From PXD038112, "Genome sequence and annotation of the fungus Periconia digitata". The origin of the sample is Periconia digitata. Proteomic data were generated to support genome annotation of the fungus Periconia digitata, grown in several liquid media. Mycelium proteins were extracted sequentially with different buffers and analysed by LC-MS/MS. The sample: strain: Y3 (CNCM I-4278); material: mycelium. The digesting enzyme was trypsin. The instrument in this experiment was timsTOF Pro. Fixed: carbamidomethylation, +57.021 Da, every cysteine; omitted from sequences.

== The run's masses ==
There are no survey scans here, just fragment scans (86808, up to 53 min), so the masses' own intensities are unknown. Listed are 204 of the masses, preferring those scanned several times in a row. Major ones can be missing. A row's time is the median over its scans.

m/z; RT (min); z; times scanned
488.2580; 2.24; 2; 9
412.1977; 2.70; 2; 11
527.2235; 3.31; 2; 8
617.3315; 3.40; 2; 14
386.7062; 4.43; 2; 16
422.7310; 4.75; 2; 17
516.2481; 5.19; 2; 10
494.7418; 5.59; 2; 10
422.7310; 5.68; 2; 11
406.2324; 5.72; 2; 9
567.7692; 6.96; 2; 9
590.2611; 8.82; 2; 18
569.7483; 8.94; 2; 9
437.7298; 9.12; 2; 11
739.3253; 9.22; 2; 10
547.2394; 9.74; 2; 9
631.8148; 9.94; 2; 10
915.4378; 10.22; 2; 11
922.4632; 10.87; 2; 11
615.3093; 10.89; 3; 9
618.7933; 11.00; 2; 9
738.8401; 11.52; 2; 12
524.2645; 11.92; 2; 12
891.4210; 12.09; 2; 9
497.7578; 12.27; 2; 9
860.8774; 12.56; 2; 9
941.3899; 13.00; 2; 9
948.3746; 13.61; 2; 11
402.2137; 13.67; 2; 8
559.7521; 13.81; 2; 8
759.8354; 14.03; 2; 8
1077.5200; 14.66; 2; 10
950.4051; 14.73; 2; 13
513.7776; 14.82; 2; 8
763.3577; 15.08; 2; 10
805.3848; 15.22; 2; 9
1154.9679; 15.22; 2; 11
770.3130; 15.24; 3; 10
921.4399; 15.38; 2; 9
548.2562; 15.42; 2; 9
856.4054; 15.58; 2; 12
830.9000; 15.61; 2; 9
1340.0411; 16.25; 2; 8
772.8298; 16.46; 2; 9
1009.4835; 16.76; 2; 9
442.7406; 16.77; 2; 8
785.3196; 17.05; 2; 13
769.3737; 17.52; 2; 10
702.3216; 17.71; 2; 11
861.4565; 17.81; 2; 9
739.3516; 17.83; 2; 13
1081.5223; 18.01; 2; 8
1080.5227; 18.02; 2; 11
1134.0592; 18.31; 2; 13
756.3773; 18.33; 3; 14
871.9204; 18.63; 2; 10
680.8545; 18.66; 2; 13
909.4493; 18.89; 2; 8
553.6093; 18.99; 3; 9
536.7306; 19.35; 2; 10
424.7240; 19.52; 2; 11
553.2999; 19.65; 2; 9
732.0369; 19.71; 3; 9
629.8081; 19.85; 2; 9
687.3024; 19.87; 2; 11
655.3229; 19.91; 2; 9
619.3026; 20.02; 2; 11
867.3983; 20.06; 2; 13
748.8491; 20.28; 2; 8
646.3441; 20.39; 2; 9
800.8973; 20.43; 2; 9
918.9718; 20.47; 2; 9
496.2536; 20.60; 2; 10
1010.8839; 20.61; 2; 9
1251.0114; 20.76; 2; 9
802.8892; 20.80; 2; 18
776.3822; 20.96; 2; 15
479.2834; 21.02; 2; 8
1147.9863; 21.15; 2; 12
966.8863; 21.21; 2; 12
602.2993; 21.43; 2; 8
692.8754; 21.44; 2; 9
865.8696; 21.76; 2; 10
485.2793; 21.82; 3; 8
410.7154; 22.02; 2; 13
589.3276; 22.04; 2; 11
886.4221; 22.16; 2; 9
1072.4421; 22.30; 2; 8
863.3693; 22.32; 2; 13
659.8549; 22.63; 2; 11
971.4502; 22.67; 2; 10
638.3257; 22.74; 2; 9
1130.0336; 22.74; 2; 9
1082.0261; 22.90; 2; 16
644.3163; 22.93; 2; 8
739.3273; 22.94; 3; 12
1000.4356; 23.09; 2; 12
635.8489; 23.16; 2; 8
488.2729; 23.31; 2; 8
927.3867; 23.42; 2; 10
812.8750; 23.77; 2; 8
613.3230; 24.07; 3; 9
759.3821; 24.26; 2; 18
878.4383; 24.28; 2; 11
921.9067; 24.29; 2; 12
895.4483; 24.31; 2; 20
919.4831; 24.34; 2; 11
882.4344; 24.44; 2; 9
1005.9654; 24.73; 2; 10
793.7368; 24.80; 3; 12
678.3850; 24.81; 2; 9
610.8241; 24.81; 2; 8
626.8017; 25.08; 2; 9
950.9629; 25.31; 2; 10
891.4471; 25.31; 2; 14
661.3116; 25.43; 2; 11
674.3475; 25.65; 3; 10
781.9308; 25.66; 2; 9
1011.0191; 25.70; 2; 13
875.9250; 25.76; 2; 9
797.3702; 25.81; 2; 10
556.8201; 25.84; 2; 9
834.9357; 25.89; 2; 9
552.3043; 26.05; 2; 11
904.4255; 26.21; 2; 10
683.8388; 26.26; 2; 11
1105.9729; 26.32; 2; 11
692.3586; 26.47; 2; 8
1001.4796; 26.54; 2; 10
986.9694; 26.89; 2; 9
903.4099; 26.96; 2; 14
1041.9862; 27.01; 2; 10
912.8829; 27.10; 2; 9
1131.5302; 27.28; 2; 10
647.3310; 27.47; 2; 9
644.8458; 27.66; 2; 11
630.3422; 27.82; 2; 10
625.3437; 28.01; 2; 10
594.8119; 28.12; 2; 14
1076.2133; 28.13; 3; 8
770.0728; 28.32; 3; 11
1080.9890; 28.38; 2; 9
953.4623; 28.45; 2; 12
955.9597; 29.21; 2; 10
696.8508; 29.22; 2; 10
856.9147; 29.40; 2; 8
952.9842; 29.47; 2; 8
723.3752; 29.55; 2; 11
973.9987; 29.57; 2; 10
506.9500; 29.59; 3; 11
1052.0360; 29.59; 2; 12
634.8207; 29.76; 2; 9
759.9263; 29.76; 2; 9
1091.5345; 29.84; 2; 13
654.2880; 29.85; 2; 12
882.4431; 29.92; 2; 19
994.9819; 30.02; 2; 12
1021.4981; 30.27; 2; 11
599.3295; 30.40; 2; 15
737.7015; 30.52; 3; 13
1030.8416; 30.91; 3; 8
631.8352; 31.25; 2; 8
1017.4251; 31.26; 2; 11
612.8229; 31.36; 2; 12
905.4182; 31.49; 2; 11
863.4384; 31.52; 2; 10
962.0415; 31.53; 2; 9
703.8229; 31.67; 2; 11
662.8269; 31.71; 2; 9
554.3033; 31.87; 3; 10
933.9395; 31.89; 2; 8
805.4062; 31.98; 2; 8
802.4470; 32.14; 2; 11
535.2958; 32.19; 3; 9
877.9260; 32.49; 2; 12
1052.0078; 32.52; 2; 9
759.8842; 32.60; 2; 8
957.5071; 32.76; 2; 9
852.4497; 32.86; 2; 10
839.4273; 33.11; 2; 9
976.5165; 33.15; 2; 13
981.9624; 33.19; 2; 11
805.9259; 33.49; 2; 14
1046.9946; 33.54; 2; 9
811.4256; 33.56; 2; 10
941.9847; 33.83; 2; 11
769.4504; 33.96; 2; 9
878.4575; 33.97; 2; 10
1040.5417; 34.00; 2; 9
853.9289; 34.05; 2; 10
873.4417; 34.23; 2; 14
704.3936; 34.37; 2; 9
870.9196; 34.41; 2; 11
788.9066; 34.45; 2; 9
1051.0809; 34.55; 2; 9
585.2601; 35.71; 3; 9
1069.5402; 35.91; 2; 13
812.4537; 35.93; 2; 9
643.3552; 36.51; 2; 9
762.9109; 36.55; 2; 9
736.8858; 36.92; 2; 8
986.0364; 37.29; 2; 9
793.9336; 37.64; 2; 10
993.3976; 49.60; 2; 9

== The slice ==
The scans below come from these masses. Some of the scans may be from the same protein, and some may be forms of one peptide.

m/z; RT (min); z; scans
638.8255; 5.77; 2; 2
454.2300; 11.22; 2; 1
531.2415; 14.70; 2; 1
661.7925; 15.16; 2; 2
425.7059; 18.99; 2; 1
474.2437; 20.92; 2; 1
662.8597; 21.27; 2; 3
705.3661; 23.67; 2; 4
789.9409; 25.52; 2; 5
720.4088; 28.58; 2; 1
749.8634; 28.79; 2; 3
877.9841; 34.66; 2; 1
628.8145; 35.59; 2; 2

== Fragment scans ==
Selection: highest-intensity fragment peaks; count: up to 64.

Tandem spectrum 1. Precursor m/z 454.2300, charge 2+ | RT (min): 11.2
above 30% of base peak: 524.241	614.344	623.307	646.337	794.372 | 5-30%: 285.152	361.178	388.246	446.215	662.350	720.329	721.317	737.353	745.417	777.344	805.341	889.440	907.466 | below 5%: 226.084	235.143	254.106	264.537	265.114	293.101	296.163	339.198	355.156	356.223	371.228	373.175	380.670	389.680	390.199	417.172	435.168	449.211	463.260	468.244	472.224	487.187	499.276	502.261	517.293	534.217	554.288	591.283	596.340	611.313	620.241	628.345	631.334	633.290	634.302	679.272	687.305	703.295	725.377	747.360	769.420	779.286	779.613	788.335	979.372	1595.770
Putative peptide: LGNVYEGR (confidence 0.99)
Source protein: Bleomycin hydrolase (PDIGIT_LOCUS3864, A0A9W4U6T5)
Identified fragments:
* 361.178 = y3
* 524.241 = y4
* 623.307 = y5
* 737.353 = y6
* 794.372 = y7
* 285.152 = b3
* 720.329 = y6-NH3
* 777.344 = y7-NH3

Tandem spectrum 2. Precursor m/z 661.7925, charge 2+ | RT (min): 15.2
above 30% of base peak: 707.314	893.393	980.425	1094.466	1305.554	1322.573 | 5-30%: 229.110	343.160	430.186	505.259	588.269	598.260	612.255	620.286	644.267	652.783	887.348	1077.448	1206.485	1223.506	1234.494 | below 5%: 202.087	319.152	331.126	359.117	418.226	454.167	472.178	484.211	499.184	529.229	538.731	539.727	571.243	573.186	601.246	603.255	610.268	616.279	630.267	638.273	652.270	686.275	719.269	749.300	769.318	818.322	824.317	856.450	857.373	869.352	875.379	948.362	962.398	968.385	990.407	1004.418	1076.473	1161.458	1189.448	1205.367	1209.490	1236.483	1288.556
Putative peptide: VENSWSDSVGDK (confidence 0.99)
Source protein: Bleomycin hydrolase (PDIGIT_LOCUS3864, A0A9W4U6T5)
Identified fragments:
* 418.226 = y4
* 505.259 = y5
* 620.286 = y6
* 707.314 = y7
* 893.393 = y8
* 980.425 = y9
* 1094.466 = y10
* 1223.506 = y11
* 612.255 = y11^2
* 343.160 = b3
* 430.186 = b4
* 616.279 = b5
* 818.322 = b7
* 1004.418 = b9
* 603.255 = y6-NH3
* 875.379 = y8-H2O
* 962.398 = y9-H2O
* 1076.473 = y10-H2O
* 1077.448 = y10-NH3
* 538.731 = y10-H2O^2
* 1206.485 = y11-NH3
* 598.260 = b5-H2O
* 686.275 = b6-NH3
* 887.348 = b8-H2O
* 588.269 = a5
* 652.783 = prec-H2O^2
* 1322.573 = prec

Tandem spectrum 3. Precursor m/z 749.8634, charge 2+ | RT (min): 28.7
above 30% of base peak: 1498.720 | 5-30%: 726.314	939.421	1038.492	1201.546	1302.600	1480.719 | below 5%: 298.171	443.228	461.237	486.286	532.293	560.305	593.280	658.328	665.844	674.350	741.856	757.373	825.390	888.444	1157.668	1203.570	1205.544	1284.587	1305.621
Putative peptide: PVTYVNVDMTTMK (confidence 0.99)
Source protein: Bleomycin hydrolase (PDIGIT_LOCUS3864, A0A9W4U6T5)
Identified fragments:
* 726.314 = y6
* 825.390 = y7
* 939.421 = y8
* 1038.492 = y9
* 1201.546 = y10
* 1302.600 = y11
* 298.171 = b3
* 461.237 = b4
* 560.305 = b5
* 674.350 = b6
* 888.444 = b8
* 593.280 = y5-H2O
* 1284.587 = y11-H2O
* 443.228 = b4-H2O
* 1203.570 = b11-H2O
* 1498.720 = prec

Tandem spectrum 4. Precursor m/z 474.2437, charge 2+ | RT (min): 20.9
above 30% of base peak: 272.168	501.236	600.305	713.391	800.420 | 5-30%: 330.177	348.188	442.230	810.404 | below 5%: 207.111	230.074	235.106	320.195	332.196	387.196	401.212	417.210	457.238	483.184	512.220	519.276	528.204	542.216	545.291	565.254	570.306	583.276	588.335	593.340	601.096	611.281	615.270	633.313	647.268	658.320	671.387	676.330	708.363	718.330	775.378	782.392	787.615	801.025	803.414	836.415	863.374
Putative peptide: FSLVNDPR (confidence 0.99)
Source protein: Bleomycin hydrolase (PDIGIT_LOCUS3864, A0A9W4U6T5)
Identified fragments:
* 272.168 = y2
* 387.196 = y3
* 501.236 = y4
* 600.305 = y5
* 713.391 = y6
* 800.420 = y7
* 235.106 = b2
* 348.188 = b3
* 676.330 = b6
* 583.276 = y5-NH3
* 330.177 = b3-H2O
* 658.320 = b6-H2O
* 207.111 = a2
* 320.195 = a3
* 230.074 = internal ND

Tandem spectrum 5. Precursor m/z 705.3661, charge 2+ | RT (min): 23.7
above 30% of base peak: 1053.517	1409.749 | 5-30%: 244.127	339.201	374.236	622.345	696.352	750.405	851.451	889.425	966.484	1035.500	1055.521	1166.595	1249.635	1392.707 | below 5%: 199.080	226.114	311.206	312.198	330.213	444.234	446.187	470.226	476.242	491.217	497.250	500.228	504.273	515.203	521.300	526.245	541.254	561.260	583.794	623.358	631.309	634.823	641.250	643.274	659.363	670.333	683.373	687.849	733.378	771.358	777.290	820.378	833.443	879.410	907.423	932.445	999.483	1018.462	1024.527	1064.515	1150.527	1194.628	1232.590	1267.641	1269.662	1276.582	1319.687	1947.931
Putative peptide: AATISDTQTFNIK (confidence 0.99)
Source protein: Bleomycin hydrolase (PDIGIT_LOCUS3864, A0A9W4U6T5)
Identified fragments:
* 374.236 = y3
* 521.300 = y4
* 622.345 = y5
* 750.405 = y6
* 851.451 = y7
* 966.484 = y8
* 1053.517 = y9
* 1166.595 = y10
* 583.794 = y10^2
* 1267.641 = y11
* 244.127 = b3
* 444.234 = b5
* 889.425 = b9
* 1150.527 = b11
* 504.273 = y4-NH3
* 733.378 = y6-NH3
* 833.443 = y7-H2O
* 1035.500 = y9-H2O
* 1249.635 = y11-H2O
* 226.114 = b3-H2O
* 339.201 = b4-H2O
* 541.254 = b6-H2O
* 771.358 = b8-NH3
* 1018.462 = b10-H2O
* 696.352 = prec-H2O^2
* 446.187 = internal DTQT
* 491.217 = internal QTFN

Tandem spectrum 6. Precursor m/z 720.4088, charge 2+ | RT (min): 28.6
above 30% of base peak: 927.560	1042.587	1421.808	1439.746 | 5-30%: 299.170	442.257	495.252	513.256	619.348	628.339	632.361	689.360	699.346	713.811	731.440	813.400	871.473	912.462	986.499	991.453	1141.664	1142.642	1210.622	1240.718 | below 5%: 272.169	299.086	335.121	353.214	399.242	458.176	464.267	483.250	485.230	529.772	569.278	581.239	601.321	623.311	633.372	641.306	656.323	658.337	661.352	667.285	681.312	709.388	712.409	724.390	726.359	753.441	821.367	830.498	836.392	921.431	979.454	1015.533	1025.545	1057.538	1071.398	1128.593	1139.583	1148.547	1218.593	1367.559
Putative peptide: QAVVDPVVVSTAVR (confidence 0.99)
Source protein: Bleomycin hydrolase (PDIGIT_LOCUS3864, A0A9W4U6T5)
Identified fragments:
* 632.361 = y6
* 731.440 = y7
* 830.498 = y8
* 927.560 = y9
* 1042.587 = y10
* 1141.664 = y11
* 1240.718 = y12
* 299.170 = b3
* 709.388 = b7
* 1025.545 = y10-NH3
* 495.252 = b5-H2O

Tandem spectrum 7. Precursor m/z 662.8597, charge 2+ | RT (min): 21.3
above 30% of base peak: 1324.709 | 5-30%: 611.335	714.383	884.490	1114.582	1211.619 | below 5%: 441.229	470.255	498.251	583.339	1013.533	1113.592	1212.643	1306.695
Putative peptide: IPTEGLPVTNQR (confidence 0.99)
Source protein: Bleomycin hydrolase (PDIGIT_LOCUS3864, A0A9W4U6T5)
Identified fragments:
* 714.383 = y6
* 884.490 = y8
* 1013.533 = y9
* 1114.582 = y10
* 1211.619 = y11
* 441.229 = b4
* 498.251 = b5
* 611.335 = b6
* 470.255 = a5
* 583.339 = a6
* 1324.709 = prec

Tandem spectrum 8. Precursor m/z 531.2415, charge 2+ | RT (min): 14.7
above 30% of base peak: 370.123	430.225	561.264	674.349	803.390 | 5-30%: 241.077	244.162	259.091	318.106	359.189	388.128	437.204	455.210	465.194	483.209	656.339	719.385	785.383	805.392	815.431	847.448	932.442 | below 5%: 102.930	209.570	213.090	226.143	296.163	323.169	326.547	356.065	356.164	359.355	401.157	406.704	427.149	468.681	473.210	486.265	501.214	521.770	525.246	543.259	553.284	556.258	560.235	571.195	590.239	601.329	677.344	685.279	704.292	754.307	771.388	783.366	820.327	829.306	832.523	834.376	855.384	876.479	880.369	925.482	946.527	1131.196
Putative peptide: EEELMADPK (confidence 0.99)
Source protein: Bleomycin hydrolase (PDIGIT_LOCUS3864, A0A9W4U6T5)
Identified fragments:
* 244.162 = y2
* 359.189 = y3
* 430.225 = y4
* 561.264 = y5
* 674.349 = y6
* 803.390 = y7
* 932.442 = y8
* 259.091 = b2
* 388.128 = b3
* 501.214 = b4
* 543.259 = y5-H2O
* 656.339 = y6-H2O
* 785.383 = y7-H2O
* 241.077 = b2-H2O
* 370.123 = b3-H2O
* 483.209 = b4-H2O
* 685.279 = b6-H2O
* 318.106 = internal MAD

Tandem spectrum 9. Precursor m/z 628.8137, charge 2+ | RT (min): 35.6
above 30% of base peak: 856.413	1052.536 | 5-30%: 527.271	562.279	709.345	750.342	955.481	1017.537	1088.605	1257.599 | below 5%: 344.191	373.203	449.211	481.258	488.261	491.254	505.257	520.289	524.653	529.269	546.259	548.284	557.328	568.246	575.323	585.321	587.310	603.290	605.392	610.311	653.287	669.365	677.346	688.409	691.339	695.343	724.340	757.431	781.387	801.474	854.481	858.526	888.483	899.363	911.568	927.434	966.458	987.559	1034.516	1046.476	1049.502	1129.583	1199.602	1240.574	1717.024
Putative peptide: GFPVFFGSDVGK (confidence 0.99)
Source protein: Bleomycin hydrolase (PDIGIT_LOCUS3864, A0A9W4U6T5)
Identified fragments:
* 505.257 = y5
* 562.279 = y6
* 709.345 = y7
* 856.413 = y8
* 955.481 = y9
* 1052.536 = y10
* 1199.602 = y11
* 548.284 = b5
* 695.343 = b6
* 691.339 = y7-H2O
* 1034.516 = y10-H2O
* 677.346 = b6-H2O
* 520.289 = a5

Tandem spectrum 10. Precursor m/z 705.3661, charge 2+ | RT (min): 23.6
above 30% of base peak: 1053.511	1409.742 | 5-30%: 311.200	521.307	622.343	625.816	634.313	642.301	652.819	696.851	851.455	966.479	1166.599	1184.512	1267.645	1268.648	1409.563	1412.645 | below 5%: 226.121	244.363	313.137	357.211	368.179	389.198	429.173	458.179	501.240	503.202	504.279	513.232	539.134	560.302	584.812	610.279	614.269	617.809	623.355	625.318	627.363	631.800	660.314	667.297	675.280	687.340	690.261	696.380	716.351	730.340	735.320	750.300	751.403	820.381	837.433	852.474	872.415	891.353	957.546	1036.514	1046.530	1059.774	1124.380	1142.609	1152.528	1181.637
Same precursor as scan 5 and at about the same time. The peaks in common include that scan's y4, y5, y7, y8, y9, y10 and y11.
Putative peptide: AATISDTQTFNIK (confidence 0.99)
Source protein: Bleomycin hydrolase (PDIGIT_LOCUS3864, A0A9W4U6T5)
Identified fragments:
* 521.307 = y4
* 622.343 = y5
* 851.455 = y7
* 966.479 = y8
* 1053.511 = y9
* 1166.599 = y10
* 1267.645 = y11
* 357.211 = b4
* 660.314 = b7
* 504.279 = y4-NH3
* 625.318 = y11-H2O^2
* 625.816 = y11-NH3^2
* 226.121 = b3-H2O
* 642.301 = b7-H2O
* 696.851 = prec-NH3^2
* 1268.648 = y11+i

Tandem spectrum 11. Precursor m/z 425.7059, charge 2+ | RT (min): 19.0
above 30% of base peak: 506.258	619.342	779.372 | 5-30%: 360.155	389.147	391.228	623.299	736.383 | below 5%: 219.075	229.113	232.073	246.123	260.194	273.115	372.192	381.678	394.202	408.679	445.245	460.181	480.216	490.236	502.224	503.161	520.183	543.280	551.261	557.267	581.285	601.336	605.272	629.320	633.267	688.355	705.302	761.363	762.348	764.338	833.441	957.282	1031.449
Putative peptide: ACIDMLK (confidence 0.99)
Source protein: Bleomycin hydrolase (PDIGIT_LOCUS3864, A0A9W4U6T5)
Identified fragments:
* 260.194 = y2
* 506.258 = y4
* 619.342 = y5
* 779.372 = y6
* 232.073 = b2
* 460.181 = b4
* 601.336 = y5-H2O
* 761.363 = y6-H2O
* 762.348 = y6-NH3
* 381.678 = y6-NH3^2
* 360.155 = internal IDM
* 389.147 = internal CID
* 520.183 = internal CIDM

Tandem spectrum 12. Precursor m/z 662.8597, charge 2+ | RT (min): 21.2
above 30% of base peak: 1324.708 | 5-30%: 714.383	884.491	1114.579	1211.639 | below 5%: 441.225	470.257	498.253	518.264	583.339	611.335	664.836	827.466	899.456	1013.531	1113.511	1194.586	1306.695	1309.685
Same precursor as scan 7 and at about the same time. The peaks in common include scan 7's b5, b6, y6, y8, y9, y10 and y11.
Putative peptide: IPTEGLPVTNQR (confidence 0.99)
Source protein: Bleomycin hydrolase (PDIGIT_LOCUS3864, A0A9W4U6T5)
Identified fragments:
* 518.264 = y4
* 714.383 = y6
* 827.466 = y7
* 884.491 = y8
* 1013.531 = y9
* 1114.579 = y10
* 1211.639 = y11
* 498.253 = b5
* 611.335 = b6
* 470.257 = a5
* 583.339 = a6
* 1324.708 = prec

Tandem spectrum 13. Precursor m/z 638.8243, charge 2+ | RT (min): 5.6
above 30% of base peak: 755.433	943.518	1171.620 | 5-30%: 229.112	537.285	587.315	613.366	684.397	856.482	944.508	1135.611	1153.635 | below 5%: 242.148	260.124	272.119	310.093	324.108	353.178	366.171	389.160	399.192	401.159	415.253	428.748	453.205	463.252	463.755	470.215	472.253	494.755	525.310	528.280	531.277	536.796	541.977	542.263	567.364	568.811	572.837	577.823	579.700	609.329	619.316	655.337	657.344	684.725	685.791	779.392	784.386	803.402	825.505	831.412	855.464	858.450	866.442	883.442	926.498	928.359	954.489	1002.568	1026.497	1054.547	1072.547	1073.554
Putative peptide: unknown

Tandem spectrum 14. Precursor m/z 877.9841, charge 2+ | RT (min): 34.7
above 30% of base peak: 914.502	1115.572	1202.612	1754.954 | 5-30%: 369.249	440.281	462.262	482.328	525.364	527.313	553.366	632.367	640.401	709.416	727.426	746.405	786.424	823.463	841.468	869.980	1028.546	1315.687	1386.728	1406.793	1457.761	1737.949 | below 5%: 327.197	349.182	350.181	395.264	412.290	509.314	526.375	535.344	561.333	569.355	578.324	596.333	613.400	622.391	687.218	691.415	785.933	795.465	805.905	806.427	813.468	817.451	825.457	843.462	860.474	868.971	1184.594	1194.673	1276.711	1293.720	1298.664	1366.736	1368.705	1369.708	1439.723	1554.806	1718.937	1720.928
Putative peptide: LALAALSSNPANAVLSSR (confidence 0.99)
Source protein: Bleomycin hydrolase (PDIGIT_LOCUS3864, A0A9W4U6T5)
Identified fragments:
* 349.182 = y3
* 462.262 = y4
* 561.333 = y5
* 632.367 = y6
* 746.405 = y7
* 817.451 = y8
* 914.502 = y9
* 1028.546 = y10
* 1115.572 = y11
* 1202.612 = y12
* 1315.687 = y13
* 1386.728 = y14
* 1457.761 = y15
* 785.933 = y16^2
* 369.249 = b4
* 440.281 = b5
* 553.366 = b6
* 640.401 = b7
* 727.426 = b8
* 841.468 = b9
* 1293.720 = b14
* 1406.793 = b15
* 1184.594 = y12-H2O
* 1298.664 = y13-NH3
* 1368.705 = y14-H2O
* 1369.708 = y14-NH3
* 622.391 = b7-H2O
* 709.416 = b8-H2O
* 823.463 = b9-H2O
* 412.290 = a5
* 868.971 = prec-H2O^2

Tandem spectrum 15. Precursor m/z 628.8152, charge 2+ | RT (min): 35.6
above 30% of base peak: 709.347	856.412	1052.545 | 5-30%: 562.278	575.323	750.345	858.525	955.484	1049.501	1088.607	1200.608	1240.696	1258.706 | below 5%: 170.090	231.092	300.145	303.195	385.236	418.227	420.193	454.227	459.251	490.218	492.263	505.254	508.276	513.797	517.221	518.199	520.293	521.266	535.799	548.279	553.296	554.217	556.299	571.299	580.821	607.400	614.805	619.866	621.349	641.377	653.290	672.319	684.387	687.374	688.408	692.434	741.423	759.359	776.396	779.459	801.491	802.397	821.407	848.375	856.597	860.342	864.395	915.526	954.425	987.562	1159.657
Same precursor as scan 9 and at about the same time. The peaks in common include scan 9's b5, y5, y6, y7, y8, y9 and y10.
Putative peptide: GFPVFFGSDVGK (confidence 0.99)
Source protein: Bleomycin hydrolase (PDIGIT_LOCUS3864, A0A9W4U6T5)
Identified fragments:
* 303.195 = y3
* 418.227 = y4
* 505.254 = y5
* 562.278 = y6
* 709.347 = y7
* 856.412 = y8
* 955.484 = y9
* 1052.545 = y10
* 548.279 = b5
* 954.425 = b9
* 420.193 = y8-NH3^2

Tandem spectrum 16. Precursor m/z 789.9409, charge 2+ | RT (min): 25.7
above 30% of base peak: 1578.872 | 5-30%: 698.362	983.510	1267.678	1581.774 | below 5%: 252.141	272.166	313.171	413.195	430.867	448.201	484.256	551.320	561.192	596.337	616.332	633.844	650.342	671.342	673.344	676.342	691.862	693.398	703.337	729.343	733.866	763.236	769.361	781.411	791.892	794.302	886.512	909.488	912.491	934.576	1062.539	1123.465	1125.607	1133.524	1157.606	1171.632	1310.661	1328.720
Putative peptide: not identified

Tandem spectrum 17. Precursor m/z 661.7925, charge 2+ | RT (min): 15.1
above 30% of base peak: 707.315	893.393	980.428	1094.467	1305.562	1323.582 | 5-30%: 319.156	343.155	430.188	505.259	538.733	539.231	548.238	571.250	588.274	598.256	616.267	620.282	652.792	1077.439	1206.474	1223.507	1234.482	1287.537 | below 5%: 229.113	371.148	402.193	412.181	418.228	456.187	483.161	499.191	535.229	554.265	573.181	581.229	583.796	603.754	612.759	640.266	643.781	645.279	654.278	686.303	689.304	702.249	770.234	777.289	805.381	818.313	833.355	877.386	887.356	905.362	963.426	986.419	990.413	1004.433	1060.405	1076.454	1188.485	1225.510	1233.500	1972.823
Same precursor as scan 2 and at about the same time. The peaks in common include scan 2's y4, y5, y6, y7, y8, y9, y10 and y11.
Putative peptide: VENSWSDSVGDK (confidence 0.99)
Source protein: Bleomycin hydrolase (PDIGIT_LOCUS3864, A0A9W4U6T5)
Identified fragments:
* 319.156 = y3
* 418.228 = y4
* 505.259 = y5
* 620.282 = y6
* 707.315 = y7
* 893.393 = y8
* 980.428 = y9
* 1094.467 = y10
* 1223.507 = y11
* 229.113 = b2
* 343.155 = b3
* 430.188 = b4
* 616.267 = b5
* 818.313 = b7
* 905.362 = b8
* 1004.433 = b9
* 689.304 = y7-H2O
* 1076.454 = y10-H2O
* 1077.439 = y10-NH3
* 538.733 = y10-H2O^2
* 539.231 = y10-NH3^2
* 1206.474 = y11-NH3
* 603.754 = y11-NH3^2
* 412.181 = b4-H2O
* 598.256 = b5-H2O
* 887.356 = b8-H2O
* 986.419 = b9-H2O
* 402.193 = a4
* 588.274 = a5
* 652.792 = prec-H2O^2

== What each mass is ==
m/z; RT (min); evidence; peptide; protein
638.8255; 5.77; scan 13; unknown; -
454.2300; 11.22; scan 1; LGNVYEGR; Bleomycin hydrolase (A0A9W4U6T5)
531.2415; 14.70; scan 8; EEELMADPK; Bleomycin hydrolase (A0A9W4U6T5)
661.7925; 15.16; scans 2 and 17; VENSWSDSVGDK; Bleomycin hydrolase (A0A9W4U6T5)
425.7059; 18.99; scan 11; ACIDMLK; Bleomycin hydrolase (A0A9W4U6T5)
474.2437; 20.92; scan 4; FSLVNDPR; Bleomycin hydrolase (A0A9W4U6T5)
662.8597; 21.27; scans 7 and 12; IPTEGLPVTNQR; Bleomycin hydrolase (A0A9W4U6T5)
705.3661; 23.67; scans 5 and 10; AATISDTQTFNIK; Bleomycin hydrolase (A0A9W4U6T5)
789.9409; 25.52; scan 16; unknown; -
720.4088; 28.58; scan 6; QAVVDPVVVSTAVR; Bleomycin hydrolase (A0A9W4U6T5)
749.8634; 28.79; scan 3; PVTYVNVDMTTMK; Bleomycin hydrolase (A0A9W4U6T5)
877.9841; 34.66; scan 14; LALAALSSNPANAVLSSR; Bleomycin hydrolase (A0A9W4U6T5)
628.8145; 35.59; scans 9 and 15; GFPVFFGSDVGK; Bleomycin hydrolase (A0A9W4U6T5)

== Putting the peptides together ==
- Scans 1, 2, 3, 4, 5, 6, 7, 8, 9, 10, 11, 12, 14, 15 and 17: 11 peptides of Bleomycin hydrolase (PDIGIT_LOCUS3864, A0A9W4U6T5). These scans cover residues 132-140, 143-185, 396-403, 415-435, 437-443, 445-456, 516-527 and 543-556 of its 576 residues.